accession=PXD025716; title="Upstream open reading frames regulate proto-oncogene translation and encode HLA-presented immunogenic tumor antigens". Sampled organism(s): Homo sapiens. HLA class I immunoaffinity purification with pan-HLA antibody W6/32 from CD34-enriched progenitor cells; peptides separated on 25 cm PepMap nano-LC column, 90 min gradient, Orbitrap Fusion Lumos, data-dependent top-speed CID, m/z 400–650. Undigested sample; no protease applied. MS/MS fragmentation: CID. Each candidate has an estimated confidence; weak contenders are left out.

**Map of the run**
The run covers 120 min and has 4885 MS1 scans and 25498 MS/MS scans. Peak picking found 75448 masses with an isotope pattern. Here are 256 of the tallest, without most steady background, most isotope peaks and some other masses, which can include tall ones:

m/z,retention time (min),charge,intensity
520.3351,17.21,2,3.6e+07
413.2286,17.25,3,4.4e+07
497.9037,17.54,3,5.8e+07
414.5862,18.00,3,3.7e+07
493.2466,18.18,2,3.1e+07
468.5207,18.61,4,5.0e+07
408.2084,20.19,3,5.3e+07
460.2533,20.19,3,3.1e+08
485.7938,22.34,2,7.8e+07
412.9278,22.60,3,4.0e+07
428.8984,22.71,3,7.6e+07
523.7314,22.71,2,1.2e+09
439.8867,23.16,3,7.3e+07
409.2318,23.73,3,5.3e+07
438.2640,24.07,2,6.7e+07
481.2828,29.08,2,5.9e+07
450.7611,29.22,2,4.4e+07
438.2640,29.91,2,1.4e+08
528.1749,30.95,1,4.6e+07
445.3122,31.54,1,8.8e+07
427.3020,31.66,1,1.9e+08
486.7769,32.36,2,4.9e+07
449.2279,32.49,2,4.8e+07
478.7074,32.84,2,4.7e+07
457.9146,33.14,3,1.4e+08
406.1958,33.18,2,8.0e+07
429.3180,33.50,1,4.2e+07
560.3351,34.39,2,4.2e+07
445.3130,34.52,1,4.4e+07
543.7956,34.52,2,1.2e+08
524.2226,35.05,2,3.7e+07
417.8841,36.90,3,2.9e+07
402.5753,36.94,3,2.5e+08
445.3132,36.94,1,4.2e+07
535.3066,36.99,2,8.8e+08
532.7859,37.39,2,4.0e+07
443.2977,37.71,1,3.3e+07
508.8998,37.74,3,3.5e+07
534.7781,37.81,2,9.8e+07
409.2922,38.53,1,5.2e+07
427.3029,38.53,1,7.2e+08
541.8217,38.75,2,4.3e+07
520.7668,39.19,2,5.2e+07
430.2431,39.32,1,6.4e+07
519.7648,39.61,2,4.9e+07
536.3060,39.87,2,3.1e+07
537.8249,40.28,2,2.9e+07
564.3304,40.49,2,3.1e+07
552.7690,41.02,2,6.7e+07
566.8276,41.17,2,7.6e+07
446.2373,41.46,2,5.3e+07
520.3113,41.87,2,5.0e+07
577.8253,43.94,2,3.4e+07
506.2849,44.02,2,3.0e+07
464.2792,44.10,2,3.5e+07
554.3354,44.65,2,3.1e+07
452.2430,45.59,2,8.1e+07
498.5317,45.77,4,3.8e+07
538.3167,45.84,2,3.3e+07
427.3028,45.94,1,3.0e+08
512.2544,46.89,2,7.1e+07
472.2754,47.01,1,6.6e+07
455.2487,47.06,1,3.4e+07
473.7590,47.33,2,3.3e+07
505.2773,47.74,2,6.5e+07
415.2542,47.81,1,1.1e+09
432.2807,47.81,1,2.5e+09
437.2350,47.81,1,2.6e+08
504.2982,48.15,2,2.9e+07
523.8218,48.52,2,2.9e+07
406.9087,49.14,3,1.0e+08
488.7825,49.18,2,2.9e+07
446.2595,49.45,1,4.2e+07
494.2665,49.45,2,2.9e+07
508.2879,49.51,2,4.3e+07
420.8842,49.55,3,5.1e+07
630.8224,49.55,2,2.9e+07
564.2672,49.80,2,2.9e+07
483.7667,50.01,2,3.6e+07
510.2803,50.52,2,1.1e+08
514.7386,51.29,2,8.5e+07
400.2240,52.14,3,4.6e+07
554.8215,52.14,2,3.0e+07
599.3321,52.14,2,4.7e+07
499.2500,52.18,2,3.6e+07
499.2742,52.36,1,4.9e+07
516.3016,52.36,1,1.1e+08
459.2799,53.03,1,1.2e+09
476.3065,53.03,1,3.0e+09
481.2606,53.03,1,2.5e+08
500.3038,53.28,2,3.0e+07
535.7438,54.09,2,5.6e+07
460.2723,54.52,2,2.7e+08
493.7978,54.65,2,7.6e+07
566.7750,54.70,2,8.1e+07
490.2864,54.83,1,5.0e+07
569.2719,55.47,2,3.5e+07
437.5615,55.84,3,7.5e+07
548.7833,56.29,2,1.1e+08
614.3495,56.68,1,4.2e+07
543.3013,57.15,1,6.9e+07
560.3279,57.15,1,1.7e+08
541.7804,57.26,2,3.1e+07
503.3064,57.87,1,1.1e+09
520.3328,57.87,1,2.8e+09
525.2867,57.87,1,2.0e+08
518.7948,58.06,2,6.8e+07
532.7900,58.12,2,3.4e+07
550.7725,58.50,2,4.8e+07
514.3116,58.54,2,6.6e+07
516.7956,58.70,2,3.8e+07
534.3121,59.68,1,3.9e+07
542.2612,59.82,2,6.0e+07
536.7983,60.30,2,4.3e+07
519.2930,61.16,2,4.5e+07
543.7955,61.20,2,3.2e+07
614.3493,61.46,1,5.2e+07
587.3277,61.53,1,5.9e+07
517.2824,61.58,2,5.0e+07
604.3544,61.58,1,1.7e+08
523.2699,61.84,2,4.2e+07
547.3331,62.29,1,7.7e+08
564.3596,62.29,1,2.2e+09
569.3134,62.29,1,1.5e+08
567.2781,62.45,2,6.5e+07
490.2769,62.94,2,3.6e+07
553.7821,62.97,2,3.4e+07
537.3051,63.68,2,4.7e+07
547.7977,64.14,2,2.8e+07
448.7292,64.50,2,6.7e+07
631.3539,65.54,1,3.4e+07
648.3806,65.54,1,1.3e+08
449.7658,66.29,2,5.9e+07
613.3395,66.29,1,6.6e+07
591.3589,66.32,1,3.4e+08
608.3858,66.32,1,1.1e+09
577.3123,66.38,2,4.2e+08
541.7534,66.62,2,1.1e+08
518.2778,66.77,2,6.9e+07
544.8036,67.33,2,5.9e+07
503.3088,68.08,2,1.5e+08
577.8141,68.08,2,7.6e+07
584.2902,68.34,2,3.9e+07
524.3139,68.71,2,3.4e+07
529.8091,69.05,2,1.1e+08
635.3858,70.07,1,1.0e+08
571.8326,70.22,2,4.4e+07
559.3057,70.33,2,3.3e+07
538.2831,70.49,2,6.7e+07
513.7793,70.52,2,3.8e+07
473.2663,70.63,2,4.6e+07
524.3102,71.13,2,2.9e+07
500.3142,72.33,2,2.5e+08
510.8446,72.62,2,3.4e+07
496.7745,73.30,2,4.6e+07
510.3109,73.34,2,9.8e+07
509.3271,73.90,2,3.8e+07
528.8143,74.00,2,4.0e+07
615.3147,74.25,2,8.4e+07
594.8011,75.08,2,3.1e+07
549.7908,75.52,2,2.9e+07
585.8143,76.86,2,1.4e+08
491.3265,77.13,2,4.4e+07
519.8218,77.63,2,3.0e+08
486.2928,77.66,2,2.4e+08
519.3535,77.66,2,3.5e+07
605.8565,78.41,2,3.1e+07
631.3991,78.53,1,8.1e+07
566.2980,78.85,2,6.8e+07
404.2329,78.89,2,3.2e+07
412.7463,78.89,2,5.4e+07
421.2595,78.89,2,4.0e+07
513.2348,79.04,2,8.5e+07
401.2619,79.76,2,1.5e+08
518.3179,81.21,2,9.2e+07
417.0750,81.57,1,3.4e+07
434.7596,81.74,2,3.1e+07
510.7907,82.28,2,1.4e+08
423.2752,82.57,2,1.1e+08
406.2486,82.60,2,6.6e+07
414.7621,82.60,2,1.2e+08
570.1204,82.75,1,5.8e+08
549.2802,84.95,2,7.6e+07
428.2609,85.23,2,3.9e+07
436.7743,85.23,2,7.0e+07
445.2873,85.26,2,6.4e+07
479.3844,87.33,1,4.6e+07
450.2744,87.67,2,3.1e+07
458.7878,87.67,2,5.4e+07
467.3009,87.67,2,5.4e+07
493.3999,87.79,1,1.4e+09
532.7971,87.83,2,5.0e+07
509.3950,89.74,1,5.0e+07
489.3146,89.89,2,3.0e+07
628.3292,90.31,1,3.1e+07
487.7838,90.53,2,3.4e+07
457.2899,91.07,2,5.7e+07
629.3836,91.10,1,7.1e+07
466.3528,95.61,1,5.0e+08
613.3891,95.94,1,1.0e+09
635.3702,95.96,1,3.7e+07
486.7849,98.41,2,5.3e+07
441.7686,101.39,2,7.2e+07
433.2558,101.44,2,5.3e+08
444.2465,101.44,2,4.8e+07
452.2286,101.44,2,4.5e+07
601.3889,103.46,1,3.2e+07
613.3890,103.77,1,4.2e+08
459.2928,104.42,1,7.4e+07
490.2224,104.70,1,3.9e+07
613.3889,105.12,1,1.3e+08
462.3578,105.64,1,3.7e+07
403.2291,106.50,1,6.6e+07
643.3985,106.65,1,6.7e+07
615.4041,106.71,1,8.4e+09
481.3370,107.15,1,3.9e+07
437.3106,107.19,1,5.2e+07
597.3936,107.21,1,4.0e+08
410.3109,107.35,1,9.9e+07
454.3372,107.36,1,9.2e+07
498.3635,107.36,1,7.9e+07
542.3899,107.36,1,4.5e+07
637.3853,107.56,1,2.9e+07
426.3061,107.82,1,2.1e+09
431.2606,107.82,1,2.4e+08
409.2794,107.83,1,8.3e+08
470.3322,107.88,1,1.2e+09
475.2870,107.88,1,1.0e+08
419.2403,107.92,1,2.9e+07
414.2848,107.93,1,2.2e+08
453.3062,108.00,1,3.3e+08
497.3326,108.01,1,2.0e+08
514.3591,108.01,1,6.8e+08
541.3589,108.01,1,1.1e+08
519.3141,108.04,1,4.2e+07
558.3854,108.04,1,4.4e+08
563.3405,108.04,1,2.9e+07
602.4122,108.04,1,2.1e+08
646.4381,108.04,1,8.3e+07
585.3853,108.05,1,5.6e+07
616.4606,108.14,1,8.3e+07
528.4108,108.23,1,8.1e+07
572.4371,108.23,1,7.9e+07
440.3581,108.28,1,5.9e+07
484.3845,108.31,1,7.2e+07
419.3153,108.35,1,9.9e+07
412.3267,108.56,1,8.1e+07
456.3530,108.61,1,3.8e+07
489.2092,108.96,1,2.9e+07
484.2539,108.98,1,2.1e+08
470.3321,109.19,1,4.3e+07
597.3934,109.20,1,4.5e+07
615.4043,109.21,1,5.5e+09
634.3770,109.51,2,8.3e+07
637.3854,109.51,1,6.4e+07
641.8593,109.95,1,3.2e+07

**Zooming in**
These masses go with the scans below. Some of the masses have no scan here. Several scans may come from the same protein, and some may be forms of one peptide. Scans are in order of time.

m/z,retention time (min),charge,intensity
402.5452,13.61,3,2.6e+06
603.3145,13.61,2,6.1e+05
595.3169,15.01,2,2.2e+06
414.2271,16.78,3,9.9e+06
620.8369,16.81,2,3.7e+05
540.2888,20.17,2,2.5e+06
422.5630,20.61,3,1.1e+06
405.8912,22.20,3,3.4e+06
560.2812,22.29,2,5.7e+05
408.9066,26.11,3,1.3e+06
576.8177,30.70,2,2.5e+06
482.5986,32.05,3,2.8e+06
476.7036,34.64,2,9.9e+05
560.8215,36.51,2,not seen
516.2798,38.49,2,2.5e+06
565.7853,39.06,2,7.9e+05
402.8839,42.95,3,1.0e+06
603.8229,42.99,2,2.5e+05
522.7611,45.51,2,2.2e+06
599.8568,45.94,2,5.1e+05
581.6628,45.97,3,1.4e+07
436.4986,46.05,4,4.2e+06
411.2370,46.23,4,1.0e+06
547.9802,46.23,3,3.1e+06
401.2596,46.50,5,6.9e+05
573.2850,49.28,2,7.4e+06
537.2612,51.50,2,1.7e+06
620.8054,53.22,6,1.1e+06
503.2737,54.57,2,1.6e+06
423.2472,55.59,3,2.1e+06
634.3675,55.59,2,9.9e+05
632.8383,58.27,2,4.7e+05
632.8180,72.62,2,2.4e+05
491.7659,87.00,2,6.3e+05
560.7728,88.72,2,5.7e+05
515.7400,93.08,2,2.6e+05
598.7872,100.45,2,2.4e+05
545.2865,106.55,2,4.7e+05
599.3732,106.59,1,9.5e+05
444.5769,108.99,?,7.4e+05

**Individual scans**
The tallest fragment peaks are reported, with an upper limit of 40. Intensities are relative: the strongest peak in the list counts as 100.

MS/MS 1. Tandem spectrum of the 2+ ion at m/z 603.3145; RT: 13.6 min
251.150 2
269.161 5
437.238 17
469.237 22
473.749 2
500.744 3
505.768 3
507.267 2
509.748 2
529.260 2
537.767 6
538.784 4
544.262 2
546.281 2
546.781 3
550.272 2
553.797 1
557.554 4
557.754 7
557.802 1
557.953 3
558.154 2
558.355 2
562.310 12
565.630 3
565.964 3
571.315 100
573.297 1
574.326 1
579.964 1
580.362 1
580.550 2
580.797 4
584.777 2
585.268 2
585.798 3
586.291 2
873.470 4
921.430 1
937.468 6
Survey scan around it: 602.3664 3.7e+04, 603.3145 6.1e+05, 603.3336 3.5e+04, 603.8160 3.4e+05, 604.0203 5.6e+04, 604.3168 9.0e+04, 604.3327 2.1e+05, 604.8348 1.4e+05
Fragment assignments: 269.161 = y2, 921.430 = y7, 937.468 = b7, 469.237 = b7^2+, 537.767 = b8^2+, 251.150 = y2-H2O, 873.470 = b7-CH4SO, 571.315 = prec-CH4SO^2+
Likeliest peptide: KRFM(+15.99)RSDHL 0.90
Source protein: Transcription factor Sp1 (SP1, P08047) (or a close relative)

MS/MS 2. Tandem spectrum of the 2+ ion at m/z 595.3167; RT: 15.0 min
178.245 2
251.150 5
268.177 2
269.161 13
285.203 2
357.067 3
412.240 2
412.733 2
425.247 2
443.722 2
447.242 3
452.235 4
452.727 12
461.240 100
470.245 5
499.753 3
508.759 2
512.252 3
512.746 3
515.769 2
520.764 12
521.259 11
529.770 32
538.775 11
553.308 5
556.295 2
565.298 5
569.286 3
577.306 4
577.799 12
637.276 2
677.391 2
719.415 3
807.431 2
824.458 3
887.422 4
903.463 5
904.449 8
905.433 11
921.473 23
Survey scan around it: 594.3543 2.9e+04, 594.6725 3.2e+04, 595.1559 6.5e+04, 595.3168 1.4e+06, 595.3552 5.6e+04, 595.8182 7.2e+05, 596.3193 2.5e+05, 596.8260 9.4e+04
Relative to scan 1, this peptide measures about 16.00 Da lighter. Shared peaks include that scan's y2. Shifted by that mass, divided by the ion's charge: that scan's b7 to 921.473, b7^2+ to 461.240, b8^2+ to 529.770, y7 to 905.433.
Fragment assignments: 269.161 = y2, 905.433 = y7, 285.203 = b2, 719.415 = b5, 921.473 = b7, 461.240 = b7^2+, 529.770 = b8^2+, 251.150 = y2-H2O, 887.422 = y7-H2O, 268.177 = b2-NH3, 903.463 = b7-H2O, 904.449 = b7-NH3, 452.235 = b7-H2O^2+, 452.727 = b7-NH3^2+, 520.764 = b8-H2O^2+, 521.259 = b8-NH3^2+
Likeliest peptide: KRFMRSDHL 0.99
Source protein: Transcription factor Sp1 (SP1, P08047) (or a close relative)

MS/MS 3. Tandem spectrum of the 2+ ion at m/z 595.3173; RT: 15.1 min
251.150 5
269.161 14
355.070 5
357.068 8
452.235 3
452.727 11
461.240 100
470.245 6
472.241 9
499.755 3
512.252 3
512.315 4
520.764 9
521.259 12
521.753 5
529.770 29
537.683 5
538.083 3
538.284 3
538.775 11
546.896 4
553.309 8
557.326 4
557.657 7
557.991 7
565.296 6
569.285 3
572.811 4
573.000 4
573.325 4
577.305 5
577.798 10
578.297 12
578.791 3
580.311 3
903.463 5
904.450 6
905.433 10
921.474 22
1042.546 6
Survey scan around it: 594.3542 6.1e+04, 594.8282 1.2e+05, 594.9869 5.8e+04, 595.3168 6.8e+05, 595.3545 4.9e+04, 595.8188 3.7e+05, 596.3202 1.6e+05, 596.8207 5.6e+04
Same precursor as scan 2 and at about the same time. Recurring here: scan 2's b7, b7^2+, b8^2+, y2 and y7.
Fragment assignments: 269.161 = y2, 905.433 = y7, 921.474 = b7, 461.240 = b7^2+, 529.770 = b8^2+, 251.150 = y2-H2O, 903.463 = b7-H2O, 904.450 = b7-NH3, 452.235 = b7-H2O^2+, 452.727 = b7-NH3^2+, 520.764 = b8-H2O^2+, 521.259 = b8-NH3^2+
Likeliest peptide: KRFMRSDHL 0.90
Source protein: Transcription factor Sp1 (SP1, P08047) (or a close relative)

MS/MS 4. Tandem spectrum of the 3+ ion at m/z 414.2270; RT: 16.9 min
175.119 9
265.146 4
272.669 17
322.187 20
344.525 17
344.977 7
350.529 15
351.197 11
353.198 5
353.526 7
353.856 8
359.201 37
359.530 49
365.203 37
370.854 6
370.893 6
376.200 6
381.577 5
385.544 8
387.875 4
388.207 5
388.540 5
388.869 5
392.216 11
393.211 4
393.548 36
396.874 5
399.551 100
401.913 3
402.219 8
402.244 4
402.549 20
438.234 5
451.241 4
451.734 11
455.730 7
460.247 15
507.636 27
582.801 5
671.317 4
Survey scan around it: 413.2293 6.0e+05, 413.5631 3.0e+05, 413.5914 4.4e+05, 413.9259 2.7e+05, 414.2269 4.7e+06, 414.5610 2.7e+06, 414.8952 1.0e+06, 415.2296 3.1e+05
Fragment assignments: 322.187 = y2, 671.317 = y5, 460.247 = b7^2+, 455.730 = y7-H2O^2+, 451.241 = b7-H2O^2+, 451.734 = b7-NH3^2+
Likeliest peptide: RRTRFSDRF 0.90
Source protein: Dedicator of cytokinesis protein 8 (DOCK8, Q8NF50)

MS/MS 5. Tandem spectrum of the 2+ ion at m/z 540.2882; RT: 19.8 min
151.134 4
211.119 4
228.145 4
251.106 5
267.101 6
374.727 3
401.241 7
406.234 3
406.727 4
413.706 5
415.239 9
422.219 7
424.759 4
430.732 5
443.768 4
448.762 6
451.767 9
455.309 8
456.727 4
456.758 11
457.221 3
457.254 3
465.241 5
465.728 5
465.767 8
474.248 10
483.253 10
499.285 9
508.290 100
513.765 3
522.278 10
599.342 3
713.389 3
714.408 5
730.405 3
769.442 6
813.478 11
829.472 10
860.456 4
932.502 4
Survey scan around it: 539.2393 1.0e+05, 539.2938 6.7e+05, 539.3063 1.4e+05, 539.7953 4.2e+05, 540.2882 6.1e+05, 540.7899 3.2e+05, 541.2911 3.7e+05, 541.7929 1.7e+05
Fragment assignments: 251.106 = y2, 228.145 = b2, 455.309 = b4, 730.405 = b6, 829.472 = b7, 415.239 = b7^2+, 465.767 = b8^2+, 211.119 = b2-NH3, 406.234 = b7-H2O^2+, 406.727 = b7-NH3^2+, 456.758 = b8-H2O^2+, 457.254 = b8-NH3^2+, 508.290 = prec-CH4SO^2+
Likeliest peptide: ARVKM(+15.99)QVTM 0.98
Source protein: Dedicator of cytokinesis protein 8 (DOCK8, Q8NF50) (or a close relative)

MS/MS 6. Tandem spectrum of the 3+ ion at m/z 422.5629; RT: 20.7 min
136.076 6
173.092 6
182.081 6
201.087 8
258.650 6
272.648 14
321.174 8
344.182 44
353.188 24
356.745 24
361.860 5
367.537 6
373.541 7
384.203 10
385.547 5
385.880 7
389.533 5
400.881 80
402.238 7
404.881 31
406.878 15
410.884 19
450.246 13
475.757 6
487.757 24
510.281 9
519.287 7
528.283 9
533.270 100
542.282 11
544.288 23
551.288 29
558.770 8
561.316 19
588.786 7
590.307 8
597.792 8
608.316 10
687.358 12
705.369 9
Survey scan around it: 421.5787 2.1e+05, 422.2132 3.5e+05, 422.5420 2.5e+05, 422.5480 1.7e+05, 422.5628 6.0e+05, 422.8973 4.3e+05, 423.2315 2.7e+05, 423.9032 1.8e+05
Fragment assignments: 450.246 = y3, 608.316 = y5, 705.369 = y6, 353.188 = y6^2+, 561.316 = b4, 590.307 = y5-H2O, 687.358 = y6-H2O, 344.182 = y6-H2O^2+, 544.288 = b4-NH3, 272.648 = b4-NH3^2+, 321.174 = b5-NH3^2+
Likeliest peptide: KRFEPGTQRF 0.55 or RKFEPGTQRF 0.35
Source protein: MOB kinase activator 3C (MOB3C, Q70IA8), if the peptide is right

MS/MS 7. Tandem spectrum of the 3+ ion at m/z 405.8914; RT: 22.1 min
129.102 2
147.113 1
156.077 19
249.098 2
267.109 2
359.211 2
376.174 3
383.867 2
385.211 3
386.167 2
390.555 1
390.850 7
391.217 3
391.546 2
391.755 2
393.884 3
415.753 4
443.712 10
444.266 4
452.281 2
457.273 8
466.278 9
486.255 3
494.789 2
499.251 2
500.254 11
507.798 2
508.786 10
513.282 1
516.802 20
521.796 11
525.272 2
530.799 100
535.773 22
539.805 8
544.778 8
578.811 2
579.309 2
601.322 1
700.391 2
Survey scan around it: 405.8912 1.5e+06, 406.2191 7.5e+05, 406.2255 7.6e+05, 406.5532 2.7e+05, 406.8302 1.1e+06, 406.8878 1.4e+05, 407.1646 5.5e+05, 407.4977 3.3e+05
Fragment assignments: 156.077 = y1, 386.167 = y3, 499.251 = y4, 359.211 = b6^2+, 415.753 = b7^2+, 466.278 = b8^2+, 530.799 = b9^2+, 267.109 = y2-H2O, 601.322 = b5-NH3, 700.391 = b6-NH3, 457.273 = b8-H2O^2+, 521.796 = b9-H2O^2+
Likeliest peptide: RRFGTVLTEH 0.90
Source protein: 5-hydroxymethyl-dUMP N-hydrolase (DNPH1, O43598)

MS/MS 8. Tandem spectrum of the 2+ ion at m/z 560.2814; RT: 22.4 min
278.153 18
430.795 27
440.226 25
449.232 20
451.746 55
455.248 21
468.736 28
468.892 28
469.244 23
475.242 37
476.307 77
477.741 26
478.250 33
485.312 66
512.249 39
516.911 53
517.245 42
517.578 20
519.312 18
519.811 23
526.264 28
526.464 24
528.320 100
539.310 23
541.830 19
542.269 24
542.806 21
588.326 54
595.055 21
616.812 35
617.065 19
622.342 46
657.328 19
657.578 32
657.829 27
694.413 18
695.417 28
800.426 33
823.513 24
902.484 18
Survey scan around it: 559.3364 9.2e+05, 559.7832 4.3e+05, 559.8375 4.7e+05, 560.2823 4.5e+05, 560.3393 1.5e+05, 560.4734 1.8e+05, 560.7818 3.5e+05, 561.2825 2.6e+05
Fragment assignments: 622.342 = b5, 449.232 = b8^2+, 477.741 = b9^2+, 440.226 = b8-H2O^2+, 468.736 = b9-H2O^2+
Likeliest peptide: HRQSISTSGF 0.90
Source protein: Dedicator of cytokinesis protein 8 (DOCK8, Q8NF50)

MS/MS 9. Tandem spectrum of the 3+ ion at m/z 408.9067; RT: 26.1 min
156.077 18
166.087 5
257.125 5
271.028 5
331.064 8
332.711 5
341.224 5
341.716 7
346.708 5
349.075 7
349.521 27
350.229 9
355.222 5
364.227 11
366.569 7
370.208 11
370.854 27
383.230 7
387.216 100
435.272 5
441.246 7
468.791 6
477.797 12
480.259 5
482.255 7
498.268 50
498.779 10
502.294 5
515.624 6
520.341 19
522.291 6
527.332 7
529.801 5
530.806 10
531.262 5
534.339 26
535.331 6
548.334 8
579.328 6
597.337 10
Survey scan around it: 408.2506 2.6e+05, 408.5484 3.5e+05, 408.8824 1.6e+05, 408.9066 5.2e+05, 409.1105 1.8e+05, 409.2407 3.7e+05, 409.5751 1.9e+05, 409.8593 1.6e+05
Fragment assignments: 156.077 = y1, 257.125 = y2, 370.208 = y3, 441.246 = y4, 498.268 = y5, 527.332 = b4, 364.227 = b6^2+, 480.259 = y5-H2O, 597.337 = b5-NH3, 355.222 = b6-H2O^2+
Likeliest peptide: KRLESLGALTH 0.99
Source protein: Protein strawberry notch homolog 2 (SBNO2, Q9Y2G9) (or a close relative)

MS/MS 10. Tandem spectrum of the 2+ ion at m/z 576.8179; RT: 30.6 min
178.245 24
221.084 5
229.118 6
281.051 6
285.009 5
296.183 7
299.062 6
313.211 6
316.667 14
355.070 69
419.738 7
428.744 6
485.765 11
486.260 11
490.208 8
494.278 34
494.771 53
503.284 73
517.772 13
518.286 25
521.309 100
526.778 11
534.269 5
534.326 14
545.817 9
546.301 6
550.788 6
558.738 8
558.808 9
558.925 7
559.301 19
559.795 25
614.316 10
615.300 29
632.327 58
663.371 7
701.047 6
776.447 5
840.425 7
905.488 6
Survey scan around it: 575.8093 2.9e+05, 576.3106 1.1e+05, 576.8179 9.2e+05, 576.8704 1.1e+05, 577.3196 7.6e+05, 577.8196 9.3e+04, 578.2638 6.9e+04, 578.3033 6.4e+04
Fragment assignments: 521.309 = y4, 840.425 = y7, 313.211 = b2, 632.327 = b5, 316.667 = b5^2+, 494.278 = b8^2+, 296.183 = b2-NH3, 614.316 = b5-H2O, 615.300 = b5-NH3, 428.744 = b7-NH3^2+, 485.765 = b8-NH3^2+
Likeliest peptide: RRFGDKLNF 0.90
Source protein: Phorbol-12-myristate-13-acetate-induced protein 1 (PMAIP1, Q13794)

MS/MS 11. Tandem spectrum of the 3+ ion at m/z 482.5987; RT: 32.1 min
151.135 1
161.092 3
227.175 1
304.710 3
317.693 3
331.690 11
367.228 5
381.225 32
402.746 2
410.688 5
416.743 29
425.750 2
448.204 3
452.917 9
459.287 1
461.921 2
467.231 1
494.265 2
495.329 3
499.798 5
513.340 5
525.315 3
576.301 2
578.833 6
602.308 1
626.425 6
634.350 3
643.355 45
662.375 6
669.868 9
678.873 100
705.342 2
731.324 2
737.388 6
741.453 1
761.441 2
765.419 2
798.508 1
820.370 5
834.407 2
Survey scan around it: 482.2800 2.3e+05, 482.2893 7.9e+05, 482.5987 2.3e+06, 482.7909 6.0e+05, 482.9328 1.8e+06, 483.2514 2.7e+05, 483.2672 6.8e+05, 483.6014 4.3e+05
Fragment assignments: 161.092 = y2, 448.204 = y5, 576.301 = y6, 705.342 = y7, 820.370 = y8, 410.688 = y8^2+, 467.231 = y9^2+, 513.340 = b5, 626.425 = b6, 741.453 = b7, 499.798 = b9^2+, 578.833 = b11^2+, 643.355 = b12^2+, 678.873 = b13^2+, 495.329 = b5-H2O, 304.710 = b6-H2O^2+, 634.350 = b12-H2O^2+, 669.868 = b13-H2O^2+
Likeliest peptide: KAVLTIDEKGTEAA 0.98
Source protein: Alpha-1-antitrypsin (SERPINA1, P01009)

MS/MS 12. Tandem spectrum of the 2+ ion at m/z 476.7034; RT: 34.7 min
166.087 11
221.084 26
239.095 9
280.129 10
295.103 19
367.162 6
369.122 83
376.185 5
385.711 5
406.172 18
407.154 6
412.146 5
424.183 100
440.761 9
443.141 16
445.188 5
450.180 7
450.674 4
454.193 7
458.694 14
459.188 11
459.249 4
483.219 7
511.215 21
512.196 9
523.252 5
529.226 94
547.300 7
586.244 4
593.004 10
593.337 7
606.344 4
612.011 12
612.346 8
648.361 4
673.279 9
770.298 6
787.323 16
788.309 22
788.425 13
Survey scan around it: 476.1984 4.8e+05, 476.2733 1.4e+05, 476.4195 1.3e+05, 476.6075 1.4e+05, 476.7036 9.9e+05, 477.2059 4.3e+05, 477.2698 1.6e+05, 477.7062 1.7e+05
Fragment assignments: 166.087 = y1, 280.129 = y2, 367.162 = y3, 424.183 = y4, 523.252 = y5, 529.226 = b5, 586.244 = b6, 673.279 = b7, 787.323 = b8, 406.172 = y4-H2O, 407.154 = y4-NH3, 412.146 = b4-H2O, 511.215 = b5-H2O, 512.196 = b5-NH3, 770.298 = b8-NH3
Likeliest peptide: EENGVGSNF 0.99
Source protein: Dedicator of cytokinesis protein 8 (DOCK8, Q8NF50)

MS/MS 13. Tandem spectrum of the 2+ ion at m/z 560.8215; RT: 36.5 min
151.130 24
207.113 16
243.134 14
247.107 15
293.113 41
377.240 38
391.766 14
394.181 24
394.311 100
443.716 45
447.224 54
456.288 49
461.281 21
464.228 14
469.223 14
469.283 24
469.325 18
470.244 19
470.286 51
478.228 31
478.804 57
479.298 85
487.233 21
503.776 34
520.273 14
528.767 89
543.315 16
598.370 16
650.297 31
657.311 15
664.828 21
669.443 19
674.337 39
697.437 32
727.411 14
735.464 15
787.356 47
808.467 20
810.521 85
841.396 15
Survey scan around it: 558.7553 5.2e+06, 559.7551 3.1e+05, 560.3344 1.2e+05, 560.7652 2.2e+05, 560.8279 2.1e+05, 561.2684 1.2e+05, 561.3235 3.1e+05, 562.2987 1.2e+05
Fragment assignments: 469.325 = b4, 598.370 = b5, 697.437 = b6, 810.521 = b7, 470.286 = b8^2+, 293.113 = y2-H2O, 461.281 = b8-H2O^2+, 669.443 = a6
Likeliest peptide: ARLKEVLEY 0.99
Source protein: Farnesyl pyrophosphate synthase (FDPS, P14324)

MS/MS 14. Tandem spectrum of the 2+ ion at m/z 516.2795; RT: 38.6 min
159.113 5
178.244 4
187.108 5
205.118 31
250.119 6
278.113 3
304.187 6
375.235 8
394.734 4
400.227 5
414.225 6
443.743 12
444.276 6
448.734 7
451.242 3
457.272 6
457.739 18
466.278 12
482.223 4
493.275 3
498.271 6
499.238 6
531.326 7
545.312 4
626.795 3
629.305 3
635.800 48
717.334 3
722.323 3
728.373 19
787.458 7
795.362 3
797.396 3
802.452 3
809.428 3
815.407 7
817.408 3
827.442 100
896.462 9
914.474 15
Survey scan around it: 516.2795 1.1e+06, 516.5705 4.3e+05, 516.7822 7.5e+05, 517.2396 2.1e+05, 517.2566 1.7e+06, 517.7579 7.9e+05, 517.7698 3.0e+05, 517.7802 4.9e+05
Fragment assignments: 205.118 = y2, 304.187 = y3, 629.305 = b5, 728.373 = b6, 827.442 = b7, 414.225 = b7^2+, 914.474 = b8, 457.739 = b8^2+, 187.108 = y2-H2O, 809.428 = b7-H2O, 896.462 = b8-H2O, 448.734 = b8-H2O^2+
Likeliest peptide: YLHSQVVSV 0.95
Source protein: Antigen peptide transporter 2 (TAP2, Q03519)

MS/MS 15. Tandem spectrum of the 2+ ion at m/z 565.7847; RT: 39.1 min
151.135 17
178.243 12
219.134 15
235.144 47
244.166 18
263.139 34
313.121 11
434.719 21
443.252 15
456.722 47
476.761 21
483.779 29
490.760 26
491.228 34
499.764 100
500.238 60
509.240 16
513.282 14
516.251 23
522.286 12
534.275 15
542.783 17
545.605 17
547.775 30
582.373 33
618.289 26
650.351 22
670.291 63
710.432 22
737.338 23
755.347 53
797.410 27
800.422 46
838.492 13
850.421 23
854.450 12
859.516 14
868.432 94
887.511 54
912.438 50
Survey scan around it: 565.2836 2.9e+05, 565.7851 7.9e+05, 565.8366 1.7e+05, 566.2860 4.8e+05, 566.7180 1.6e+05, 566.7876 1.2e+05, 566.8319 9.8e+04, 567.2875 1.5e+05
Fragment assignments: 219.134 = y2, 618.289 = y5, 755.347 = y6, 868.432 = y7, 434.719 = y7^2+, 516.251 = y8^2+, 263.139 = b2, 513.282 = b4, 797.410 = b6, 912.438 = b7, 456.722 = b7^2+, 500.238 = b8^2+, 737.338 = y6-H2O, 850.421 = y7-H2O, 491.228 = b8-H2O^2+, 235.144 = a2
Likeliest peptide: VYIHHFDSI 0.99
Source protein: MOB kinase activator 3C (MOB3C, Q70IA8)

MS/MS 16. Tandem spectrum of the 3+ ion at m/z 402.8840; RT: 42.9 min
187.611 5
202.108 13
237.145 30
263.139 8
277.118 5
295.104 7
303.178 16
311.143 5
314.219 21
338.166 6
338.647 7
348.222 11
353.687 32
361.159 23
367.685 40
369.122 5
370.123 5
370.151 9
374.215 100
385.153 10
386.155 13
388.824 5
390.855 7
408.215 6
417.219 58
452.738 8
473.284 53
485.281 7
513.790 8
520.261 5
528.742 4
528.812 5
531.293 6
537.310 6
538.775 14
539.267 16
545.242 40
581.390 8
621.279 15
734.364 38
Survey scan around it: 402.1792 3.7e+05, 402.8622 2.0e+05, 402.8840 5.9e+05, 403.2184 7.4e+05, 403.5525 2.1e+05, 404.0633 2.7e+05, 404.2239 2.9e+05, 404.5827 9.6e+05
Fragment assignments: 303.178 = y2, 374.215 = y3, 187.611 = y3^2+, 473.284 = y4, 237.145 = y4^2+, 621.279 = b4, 311.143 = b4^2+, 734.364 = b5, 367.685 = b5^2+, 417.219 = b6^2+, 452.738 = b7^2+, 408.215 = b6-H2O^2+
Likeliest peptide: YRWDIVAQR 0.99
Source protein: 2'-5'-oligoadenylate synthase-like protein (OASL, Q15646)

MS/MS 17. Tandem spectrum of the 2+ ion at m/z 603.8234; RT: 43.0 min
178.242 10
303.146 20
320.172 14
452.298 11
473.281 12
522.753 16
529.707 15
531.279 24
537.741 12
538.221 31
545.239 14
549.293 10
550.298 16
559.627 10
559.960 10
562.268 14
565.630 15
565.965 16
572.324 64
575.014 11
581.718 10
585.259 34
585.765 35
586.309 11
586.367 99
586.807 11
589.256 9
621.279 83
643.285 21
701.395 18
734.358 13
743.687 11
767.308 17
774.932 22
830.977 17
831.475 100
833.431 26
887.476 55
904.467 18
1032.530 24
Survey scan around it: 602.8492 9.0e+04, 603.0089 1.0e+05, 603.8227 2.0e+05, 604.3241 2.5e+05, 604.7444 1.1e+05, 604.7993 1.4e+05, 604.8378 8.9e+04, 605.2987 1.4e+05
Same neutral mass as scan 16, in a different charge state and at about the same time. Recurring here: that scan's b4, b5 and y4.
Fragment assignments: 473.281 = y4, 586.367 = y5, 701.395 = y6, 887.476 = y7, 320.172 = b2, 621.279 = b4, 734.358 = b5, 833.431 = b6, 904.467 = b7, 1032.530 = b8, 303.146 = b2-NH3
Likeliest peptide: YRWDIVAQR 0.99
Source protein: 2'-5'-oligoadenylate synthase-like protein (OASL, Q15646)

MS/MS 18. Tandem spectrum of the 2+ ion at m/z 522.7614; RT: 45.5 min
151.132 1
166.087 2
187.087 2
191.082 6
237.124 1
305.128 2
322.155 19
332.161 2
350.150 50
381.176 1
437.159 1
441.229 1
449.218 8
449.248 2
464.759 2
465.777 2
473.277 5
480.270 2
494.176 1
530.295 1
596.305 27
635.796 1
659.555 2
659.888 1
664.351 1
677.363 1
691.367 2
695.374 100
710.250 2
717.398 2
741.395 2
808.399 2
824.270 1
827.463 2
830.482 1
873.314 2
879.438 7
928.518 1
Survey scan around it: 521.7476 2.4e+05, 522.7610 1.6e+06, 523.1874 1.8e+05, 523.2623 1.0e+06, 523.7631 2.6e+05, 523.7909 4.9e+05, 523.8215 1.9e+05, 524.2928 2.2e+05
Fragment assignments: 166.087 = y1, 237.124 = y2, 381.176 = y4, 596.305 = y6, 695.374 = y7, 441.229 = y8^2+, 350.150 = b2, 449.218 = b3, 664.351 = b5, 808.399 = b7, 879.438 = b8, 677.363 = y7-H2O, 322.155 = a2
Likeliest peptide: YWVSKGSAF 0.99
Source protein: Phenylalanine--tRNA ligase alpha subunit (FARSA, Q9Y285)

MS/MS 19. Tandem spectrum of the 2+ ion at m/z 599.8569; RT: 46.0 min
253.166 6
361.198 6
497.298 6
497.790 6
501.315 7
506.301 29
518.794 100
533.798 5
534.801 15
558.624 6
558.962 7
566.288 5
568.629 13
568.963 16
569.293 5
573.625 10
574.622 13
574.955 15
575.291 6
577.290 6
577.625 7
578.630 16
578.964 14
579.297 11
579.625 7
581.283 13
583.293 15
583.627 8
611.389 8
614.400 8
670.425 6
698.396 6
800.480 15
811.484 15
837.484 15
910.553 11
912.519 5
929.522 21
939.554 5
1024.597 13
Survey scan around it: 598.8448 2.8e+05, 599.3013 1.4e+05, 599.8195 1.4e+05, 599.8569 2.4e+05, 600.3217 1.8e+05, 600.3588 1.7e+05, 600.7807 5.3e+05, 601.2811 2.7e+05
Fragment assignments: 501.315 = y4, 614.400 = y5, 800.480 = y6, 929.522 = y7, 698.396 = b5, 811.484 = b6, 910.553 = b7, 1024.597 = b8, 534.801 = y8-NH3^2+, 253.166 = b2-NH3
Likeliest peptide: IREWLIVNR 0.99
Source protein: Dedicator of cytokinesis protein 8 (DOCK8, Q8NF50)

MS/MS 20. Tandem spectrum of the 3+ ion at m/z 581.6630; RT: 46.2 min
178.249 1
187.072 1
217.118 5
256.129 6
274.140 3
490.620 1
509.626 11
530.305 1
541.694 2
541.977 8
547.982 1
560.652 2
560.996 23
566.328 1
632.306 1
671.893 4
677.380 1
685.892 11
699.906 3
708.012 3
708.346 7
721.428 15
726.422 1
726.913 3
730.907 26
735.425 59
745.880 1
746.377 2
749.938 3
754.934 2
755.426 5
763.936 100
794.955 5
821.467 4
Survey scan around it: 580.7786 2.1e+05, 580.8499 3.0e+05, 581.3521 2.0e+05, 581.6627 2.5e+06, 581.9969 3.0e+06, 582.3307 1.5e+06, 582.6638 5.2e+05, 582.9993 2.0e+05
Fragment assignments: 217.118 = y2, 274.140 = y3, 730.907 = y13^2+, 794.955 = y14^2+, 530.305 = y14^3+, 685.892 = b12^2+, 735.425 = b13^2+, 763.936 = b14^2+, 256.129 = y3-H2O, 677.380 = b12-NH3^2+, 726.422 = b13-H2O^2+, 726.913 = b13-NH3^2+, 754.934 = b14-H2O^2+, 755.426 = b14-NH3^2+
Likeliest peptide: GPKPLFRRMSSLVGPT 0.90
Source protein: B-lymphocyte antigen CD20 (MS4A1, P11836)

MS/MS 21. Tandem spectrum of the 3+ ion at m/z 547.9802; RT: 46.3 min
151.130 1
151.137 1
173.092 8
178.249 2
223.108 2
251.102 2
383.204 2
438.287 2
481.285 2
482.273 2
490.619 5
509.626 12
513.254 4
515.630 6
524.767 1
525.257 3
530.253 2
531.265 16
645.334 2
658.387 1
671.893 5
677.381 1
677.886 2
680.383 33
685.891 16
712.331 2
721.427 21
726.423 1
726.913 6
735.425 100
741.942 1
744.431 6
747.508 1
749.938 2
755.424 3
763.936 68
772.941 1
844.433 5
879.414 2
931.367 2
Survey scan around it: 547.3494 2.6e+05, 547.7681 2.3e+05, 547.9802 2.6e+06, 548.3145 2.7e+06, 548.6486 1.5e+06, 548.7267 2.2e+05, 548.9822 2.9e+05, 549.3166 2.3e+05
Relative to scan 20, the neutral mass is about 101.05 Da lighter. The peaks in common include scan 20's b12^2+, b13^2+ and b14^2+. Moved by the same mass, divided by the ion's charge: that scan's y3 to 173.092 (y2 here), y13^2+ to 680.383 (y12^2+ here), y14^2+ to 744.431 (y13^2+ here).
Fragment assignments: 173.092 = y2, 680.383 = y12^2+, 744.431 = y13^2+, 685.891 = b12^2+, 735.425 = b13^2+, 763.936 = b14^2+, 677.381 = b12-NH3^2+, 726.423 = b13-H2O^2+, 726.913 = b13-NH3^2+, 755.424 = b14-NH3^2+, 677.886 = b12-NH3^2+ 13C
Likeliest peptide: GPKPLFRRMSSLVGP 0.90
Source protein: B-lymphocyte antigen CD20 (MS4A1, P11836)

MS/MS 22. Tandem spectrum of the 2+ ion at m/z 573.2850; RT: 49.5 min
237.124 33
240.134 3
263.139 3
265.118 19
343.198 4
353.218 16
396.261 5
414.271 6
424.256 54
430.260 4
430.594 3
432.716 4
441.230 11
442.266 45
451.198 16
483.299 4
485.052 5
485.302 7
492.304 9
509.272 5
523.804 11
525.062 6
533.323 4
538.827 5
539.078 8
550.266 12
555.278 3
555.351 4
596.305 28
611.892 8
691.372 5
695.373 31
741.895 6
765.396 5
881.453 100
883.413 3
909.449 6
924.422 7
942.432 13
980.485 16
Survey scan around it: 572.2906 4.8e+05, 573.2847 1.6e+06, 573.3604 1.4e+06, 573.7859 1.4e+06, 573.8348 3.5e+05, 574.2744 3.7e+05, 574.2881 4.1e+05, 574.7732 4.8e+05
Compared with scan 18, the neutral mass is about 101.05 Da heavier. Recurring here: scan 18's y2, y6, y7 and y8^2+. Shifted by that mass: that scan's b2 to 451.198 (b3 here), b3 to 550.266 (b4 here), b5 to 765.396 (b6 here), b7 to 909.449 (b8 here), b8 to 980.485 (b9 here).
Fragment assignments: 237.124 = y2, 509.272 = y5, 596.305 = y6, 695.373 = y7, 881.453 = y8, 441.230 = y8^2+, 265.118 = b2, 451.198 = b3, 550.266 = b4, 765.396 = b6, 909.449 = b8, 980.485 = b9, 432.716 = y8-NH3^2+
Likeliest peptide: TYWVSKGSAF 0.99
Source protein: Phenylalanine--tRNA ligase alpha subunit (FARSA, Q9Y285)

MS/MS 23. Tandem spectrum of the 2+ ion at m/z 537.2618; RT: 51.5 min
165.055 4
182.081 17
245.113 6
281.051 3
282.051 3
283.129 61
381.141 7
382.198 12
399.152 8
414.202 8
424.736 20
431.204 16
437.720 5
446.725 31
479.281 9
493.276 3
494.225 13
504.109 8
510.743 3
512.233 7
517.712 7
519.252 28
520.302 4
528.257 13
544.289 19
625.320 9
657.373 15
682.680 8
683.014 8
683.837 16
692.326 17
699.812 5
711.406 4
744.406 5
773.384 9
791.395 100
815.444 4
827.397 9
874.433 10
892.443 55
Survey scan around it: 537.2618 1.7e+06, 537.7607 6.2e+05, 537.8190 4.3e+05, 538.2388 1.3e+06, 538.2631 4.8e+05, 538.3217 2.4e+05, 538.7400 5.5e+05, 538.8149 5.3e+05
Fragment assignments: 182.081 = y1, 283.129 = y2, 382.198 = y3, 692.326 = b6, 791.395 = b7, 892.443 = b8, 773.384 = b7-H2O, 874.433 = b8-H2O, 528.257 = prec-H2O^2+
Likeliest peptide: QEVYTAVTY 0.90
Source protein: Dedicator of cytokinesis protein 8 (DOCK8, Q8NF50)
Looks chimeric with: EEASLLHQF/2 at m/z 537.27, with 431.204 = y3, 544.289 = y4, 657.373 = y5, 744.406 = y6, 815.444 = y7

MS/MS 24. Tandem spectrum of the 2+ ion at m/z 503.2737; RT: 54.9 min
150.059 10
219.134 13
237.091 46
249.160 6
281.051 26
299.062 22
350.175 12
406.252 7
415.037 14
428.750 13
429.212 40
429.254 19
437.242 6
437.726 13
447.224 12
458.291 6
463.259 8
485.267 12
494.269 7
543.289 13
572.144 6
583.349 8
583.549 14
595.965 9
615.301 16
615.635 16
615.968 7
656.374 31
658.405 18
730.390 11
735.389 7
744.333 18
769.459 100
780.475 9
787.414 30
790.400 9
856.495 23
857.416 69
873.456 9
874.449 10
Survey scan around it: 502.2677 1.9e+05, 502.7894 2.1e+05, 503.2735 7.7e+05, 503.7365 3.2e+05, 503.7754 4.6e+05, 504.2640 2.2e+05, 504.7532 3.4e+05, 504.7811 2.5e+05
Fragment assignments: 150.059 = y1, 237.091 = y2, 350.175 = y3, 463.259 = y4, 543.289 = b5, 656.374 = b6, 769.459 = b7, 856.495 = b8, 428.750 = b8^2+, 494.269 = prec-H2O^2+
Likeliest peptide: SRLGEIISM 0.65 or TSRTPLLSM 0.35
Source protein: Complex I assembly factor ACAD9, mitochondrial (ACAD9, Q9H845), if the peptide is right

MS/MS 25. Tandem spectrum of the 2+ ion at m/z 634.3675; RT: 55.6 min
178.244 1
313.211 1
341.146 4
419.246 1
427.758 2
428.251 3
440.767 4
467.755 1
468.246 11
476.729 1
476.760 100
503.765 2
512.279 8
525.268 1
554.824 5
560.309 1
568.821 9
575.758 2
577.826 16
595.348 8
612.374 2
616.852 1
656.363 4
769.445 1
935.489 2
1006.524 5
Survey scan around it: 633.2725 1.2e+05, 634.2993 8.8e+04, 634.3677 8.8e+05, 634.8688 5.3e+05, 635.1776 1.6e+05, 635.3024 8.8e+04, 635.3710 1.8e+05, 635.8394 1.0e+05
Fragment assignments: 656.363 = y7, 769.445 = y8, 313.211 = b2, 612.374 = b4, 419.246 = b7^2+, 476.760 = b8^2+, 512.279 = b9^2+, 568.821 = b10^2+, 595.348 = b4-NH3, 935.489 = b8-NH3, 467.755 = b8-H2O^2+, 468.246 = b8-NH3^2+, 1006.524 = b9-NH3, 503.765 = b9-NH3^2+, 560.309 = b10-NH3^2+, 341.146 = internal-PAGD, 525.268 = internal-PAGDAL
Likeliest peptide: RRWLPAGDALL 0.99
Source protein: Elongation factor 2 (EEF2, P13639)

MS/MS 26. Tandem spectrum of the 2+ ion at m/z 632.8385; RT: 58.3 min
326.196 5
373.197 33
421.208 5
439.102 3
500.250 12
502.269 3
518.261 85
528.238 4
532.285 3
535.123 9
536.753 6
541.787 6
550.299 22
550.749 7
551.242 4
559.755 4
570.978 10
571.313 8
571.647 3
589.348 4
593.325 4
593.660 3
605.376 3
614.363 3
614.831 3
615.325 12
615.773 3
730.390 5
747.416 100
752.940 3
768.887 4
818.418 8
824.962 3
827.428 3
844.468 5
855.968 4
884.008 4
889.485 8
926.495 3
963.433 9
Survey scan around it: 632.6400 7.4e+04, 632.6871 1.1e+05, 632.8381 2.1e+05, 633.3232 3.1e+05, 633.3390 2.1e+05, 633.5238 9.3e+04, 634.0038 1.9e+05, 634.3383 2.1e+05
Fragment assignments: 421.208 = y4, 518.261 = y5, 747.416 = b6, 844.468 = b7, 550.299 = b10^2+, 500.250 = y5-H2O, 730.390 = b6-NH3, 541.787 = b10-NH3^2+
Likeliest peptide: YRVTLNPPGTF 0.90
Source protein: NADH dehydrogenase [ubiquinone] 1 alpha subcomplex subunit 11 (NDUFA11, Q86Y39)

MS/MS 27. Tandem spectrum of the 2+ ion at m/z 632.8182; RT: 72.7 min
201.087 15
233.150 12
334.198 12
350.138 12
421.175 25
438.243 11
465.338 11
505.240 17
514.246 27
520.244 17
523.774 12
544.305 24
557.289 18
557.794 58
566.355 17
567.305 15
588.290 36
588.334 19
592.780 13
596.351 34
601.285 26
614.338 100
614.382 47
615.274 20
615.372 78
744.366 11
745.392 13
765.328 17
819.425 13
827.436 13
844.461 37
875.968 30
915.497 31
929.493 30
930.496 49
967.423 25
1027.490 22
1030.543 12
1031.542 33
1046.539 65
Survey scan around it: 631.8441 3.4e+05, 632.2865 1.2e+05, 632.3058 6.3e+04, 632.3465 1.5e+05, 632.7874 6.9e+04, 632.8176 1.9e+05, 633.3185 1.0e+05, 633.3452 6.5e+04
Fragment assignments: 350.138 = y3, 421.175 = y4, 520.244 = y5, 765.328 = y7, 967.423 = y9, 745.392 = b7, 844.461 = b8, 915.497 = b9, 1046.539 = b10, 201.087 = y2-H2O, 827.436 = b8-NH3
Likeliest peptide: ALITTNMVAMEA 0.99
Source protein: Transcription factor Sp1 (SP1, P08047)

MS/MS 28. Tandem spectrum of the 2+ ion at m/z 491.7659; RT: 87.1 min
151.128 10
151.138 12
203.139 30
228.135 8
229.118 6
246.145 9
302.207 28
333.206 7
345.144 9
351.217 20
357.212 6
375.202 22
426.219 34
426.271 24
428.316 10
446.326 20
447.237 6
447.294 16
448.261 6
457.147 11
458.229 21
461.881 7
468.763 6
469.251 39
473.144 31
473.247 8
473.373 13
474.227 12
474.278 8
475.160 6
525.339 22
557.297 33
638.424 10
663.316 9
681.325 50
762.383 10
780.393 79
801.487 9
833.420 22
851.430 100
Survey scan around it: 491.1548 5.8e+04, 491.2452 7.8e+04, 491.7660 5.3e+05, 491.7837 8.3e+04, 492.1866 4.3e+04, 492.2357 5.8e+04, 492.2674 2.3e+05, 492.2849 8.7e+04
Fragment assignments: 203.139 = y2, 302.207 = y3, 681.325 = b6, 780.393 = b7, 851.430 = b8, 663.316 = b6-H2O, 762.383 = b7-H2O, 833.420 = b8-H2O, 357.212 = internal-SVVA
Likeliest peptide: FAFESVVAI 0.90
Source protein: Dedicator of cytokinesis protein 8 (DOCK8, Q8NF50)

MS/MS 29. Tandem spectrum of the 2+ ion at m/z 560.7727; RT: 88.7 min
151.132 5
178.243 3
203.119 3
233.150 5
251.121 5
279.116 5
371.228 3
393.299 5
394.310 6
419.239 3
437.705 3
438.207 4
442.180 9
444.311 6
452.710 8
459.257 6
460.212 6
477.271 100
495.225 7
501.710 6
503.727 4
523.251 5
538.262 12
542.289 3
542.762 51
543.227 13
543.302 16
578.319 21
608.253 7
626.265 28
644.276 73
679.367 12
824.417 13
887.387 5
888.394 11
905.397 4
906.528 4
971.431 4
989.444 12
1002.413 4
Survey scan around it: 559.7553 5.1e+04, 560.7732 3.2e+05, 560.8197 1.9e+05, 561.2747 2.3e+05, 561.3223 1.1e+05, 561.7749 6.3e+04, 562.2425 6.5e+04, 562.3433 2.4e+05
Fragment assignments: 233.150 = y2, 477.271 = y4, 578.319 = y5, 679.367 = y6, 279.116 = b2, 442.180 = b3, 543.227 = b4, 644.276 = b5, 888.394 = b7, 989.444 = b8, 459.257 = y4-H2O, 824.417 = y7-H2O, 626.265 = b5-H2O, 971.431 = b8-H2O, 251.121 = a2
Likeliest peptide: FMYTTPFTL 0.99
Source protein: Dedicator of cytokinesis protein 8 (DOCK8, Q8NF50)

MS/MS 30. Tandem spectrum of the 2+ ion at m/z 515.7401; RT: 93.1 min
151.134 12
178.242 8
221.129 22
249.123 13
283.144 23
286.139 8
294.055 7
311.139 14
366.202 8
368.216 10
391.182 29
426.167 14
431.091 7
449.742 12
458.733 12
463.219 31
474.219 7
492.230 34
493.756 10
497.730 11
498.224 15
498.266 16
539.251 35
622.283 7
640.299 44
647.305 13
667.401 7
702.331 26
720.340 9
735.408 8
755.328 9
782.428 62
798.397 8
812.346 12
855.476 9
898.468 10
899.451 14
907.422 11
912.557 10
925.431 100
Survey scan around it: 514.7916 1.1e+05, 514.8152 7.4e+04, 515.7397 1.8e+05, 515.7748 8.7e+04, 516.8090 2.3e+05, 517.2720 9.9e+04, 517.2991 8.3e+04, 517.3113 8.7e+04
Fragment assignments: 391.182 = y4, 492.230 = y5, 720.340 = y7, 311.139 = b2, 426.167 = b3, 539.251 = b4, 640.299 = b5, 755.328 = b6, 812.346 = b7, 925.431 = b8, 474.219 = y5-H2O, 702.331 = y7-H2O, 622.283 = b5-H2O, 907.422 = b8-H2O, 283.144 = a2, 286.139 = internal-DGL
Likeliest peptide: YFDLTDGLS 0.99
Source protein: Kininogen-1 (KNG1, P01042)

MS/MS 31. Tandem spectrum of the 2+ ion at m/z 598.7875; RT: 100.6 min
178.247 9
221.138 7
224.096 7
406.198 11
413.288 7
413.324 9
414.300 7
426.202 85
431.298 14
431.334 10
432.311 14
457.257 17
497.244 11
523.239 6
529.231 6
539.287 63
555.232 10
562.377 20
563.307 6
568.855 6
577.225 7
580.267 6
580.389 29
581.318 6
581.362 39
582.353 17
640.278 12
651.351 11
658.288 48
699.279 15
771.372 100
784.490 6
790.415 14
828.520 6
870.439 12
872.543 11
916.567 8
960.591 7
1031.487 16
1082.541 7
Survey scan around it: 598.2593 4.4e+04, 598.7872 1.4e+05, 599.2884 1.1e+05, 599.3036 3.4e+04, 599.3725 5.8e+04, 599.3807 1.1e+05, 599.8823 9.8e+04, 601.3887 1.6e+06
Fragment assignments: 426.202 = y3, 539.287 = y4, 870.439 = y7, 658.288 = b5, 771.372 = b6, 1031.487 = b8, 640.278 = b5-H2O
Likeliest peptide: YYPSFLPYF 0.99
Source protein: RING finger protein 44 (RNF44, Q7L0R7)

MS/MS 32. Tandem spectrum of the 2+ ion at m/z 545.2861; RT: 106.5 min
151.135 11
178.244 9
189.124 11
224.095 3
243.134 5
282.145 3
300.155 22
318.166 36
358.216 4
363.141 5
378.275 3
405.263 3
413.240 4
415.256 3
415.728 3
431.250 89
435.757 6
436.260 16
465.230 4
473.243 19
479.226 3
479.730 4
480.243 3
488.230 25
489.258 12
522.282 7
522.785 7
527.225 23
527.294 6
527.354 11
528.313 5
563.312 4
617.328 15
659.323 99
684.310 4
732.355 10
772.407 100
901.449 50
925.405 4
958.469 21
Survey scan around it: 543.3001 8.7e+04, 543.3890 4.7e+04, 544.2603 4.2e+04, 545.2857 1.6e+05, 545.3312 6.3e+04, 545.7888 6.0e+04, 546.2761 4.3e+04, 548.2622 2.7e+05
Fragment assignments: 189.124 = y2, 318.166 = y3, 431.250 = y4, 617.328 = y5, 732.355 = y6, 358.216 = b3, 473.243 = b4, 659.323 = b5, 772.407 = b6, 901.449 = b7, 958.469 = b8, 300.155 = y3-H2O, 413.240 = y4-H2O, 243.134 = internal-IE
Likeliest peptide: LLMDWIEGL 0.99
Source protein: MOB kinase activator 3C (MOB3C, Q70IA8)

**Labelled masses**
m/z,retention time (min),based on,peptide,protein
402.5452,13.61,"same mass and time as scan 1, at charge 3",KRFM(+15.99)RSDHL,SP1 (or a close relative)
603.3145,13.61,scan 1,KRFM(+15.99)RSDHL,SP1 (or a close relative)
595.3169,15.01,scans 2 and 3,KRFMRSDHL,SP1 (or a close relative)
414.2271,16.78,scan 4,RRTRFSDRF,DOCK8
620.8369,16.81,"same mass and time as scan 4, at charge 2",RRTRFSDRF,DOCK8
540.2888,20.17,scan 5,ARVKM(+15.99)QVTM,DOCK8 (or a close relative)
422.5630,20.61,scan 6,KRFEPGTQRF (uncertain),"MOB3C, if the peptide is right"
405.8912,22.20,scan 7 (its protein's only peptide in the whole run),RRFGTVLTEH,DNPH1 (rests on one peptide)
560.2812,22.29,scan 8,HRQSISTSGF,DOCK8
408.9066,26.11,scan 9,KRLESLGALTH,SBNO2 (or a close relative)
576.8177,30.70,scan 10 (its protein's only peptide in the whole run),RRFGDKLNF,PMAIP1 (rests on one peptide)
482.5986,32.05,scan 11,KAVLTIDEKGTEAA,SERPINA1
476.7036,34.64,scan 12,EENGVGSNF,DOCK8
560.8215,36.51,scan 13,ARLKEVLEY,FDPS
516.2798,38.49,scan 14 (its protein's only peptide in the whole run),YLHSQVVSV,TAP2 (rests on one peptide)
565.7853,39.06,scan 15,VYIHHFDSI,MOB3C
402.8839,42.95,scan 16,YRWDIVAQR,OASL
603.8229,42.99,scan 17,YRWDIVAQR,OASL
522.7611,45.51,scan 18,YWVSKGSAF,FARSA
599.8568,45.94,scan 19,IREWLIVNR,DOCK8
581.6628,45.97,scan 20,GPKPLFRRMSSLVGPT,MS4A1
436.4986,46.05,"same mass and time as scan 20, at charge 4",GPKPLFRRMSSLVGPT,MS4A1
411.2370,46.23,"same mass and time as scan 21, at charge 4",GPKPLFRRMSSLVGP,MS4A1
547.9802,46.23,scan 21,GPKPLFRRMSSLVGP,MS4A1
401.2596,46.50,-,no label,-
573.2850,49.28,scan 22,TYWVSKGSAF,FARSA
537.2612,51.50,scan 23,QEVYTAVTY,DOCK8
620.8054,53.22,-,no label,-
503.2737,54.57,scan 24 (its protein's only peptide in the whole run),SRLGEIISM (uncertain),"ACAD9, if the peptide is right (rests on one peptide)"
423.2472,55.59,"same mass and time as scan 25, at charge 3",RRWLPAGDALL,EEF2
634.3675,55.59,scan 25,RRWLPAGDALL,EEF2
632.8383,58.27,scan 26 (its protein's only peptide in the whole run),YRVTLNPPGTF,NDUFA11 (rests on one peptide)
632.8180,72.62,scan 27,ALITTNMVAMEA,SP1
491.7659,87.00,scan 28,FAFESVVAI,DOCK8
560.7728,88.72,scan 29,FMYTTPFTL,DOCK8
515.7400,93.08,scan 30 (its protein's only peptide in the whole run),YFDLTDGLS,KNG1 (rests on one peptide)
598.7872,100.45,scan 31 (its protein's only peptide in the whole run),YYPSFLPYF,RNF44 (rests on one peptide)
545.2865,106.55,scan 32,LLMDWIEGL,MOB3C
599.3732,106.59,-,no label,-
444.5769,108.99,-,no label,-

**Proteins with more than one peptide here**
- Scans 1, 2, 3 and 27: 2 peptides of Transcription factor Sp1 (SP1, P08047). These scans cover residues 693-701 and 742-753 of its 785 residues. 1 of the peptides could also come from a close relative.
- Scans 4, 5, 8, 12, 19, 23, 28 and 29: 8 peptides of Dedicator of cytokinesis protein 8 (DOCK8, Q8NF50). These scans cover residues 38-47, 126-134, 453-461, 612-620, 819-827, 1008-1016, 1545-1553 and 1893-1901 of its 2099 residues. 1 of the peptides could also come from a close relative.
- Scans 15 and 32: 2 peptides of MOB kinase activator 3C (MOB3C, Q70IA8). These scans cover residues 120-128 and 165-173 of its 216 residues. Scan 6 may belong here too.
- Scans 18 and 22: 2 peptides of Phenylalanine--tRNA ligase alpha subunit (FARSA, Q9Y285). These scans cover residues 172-181 of its 508 residues.
- Scans 20 and 21: 2 peptides of B-lymphocyte antigen CD20 (MS4A1, P11836). These scans cover residues 26-41 of its 297 residues.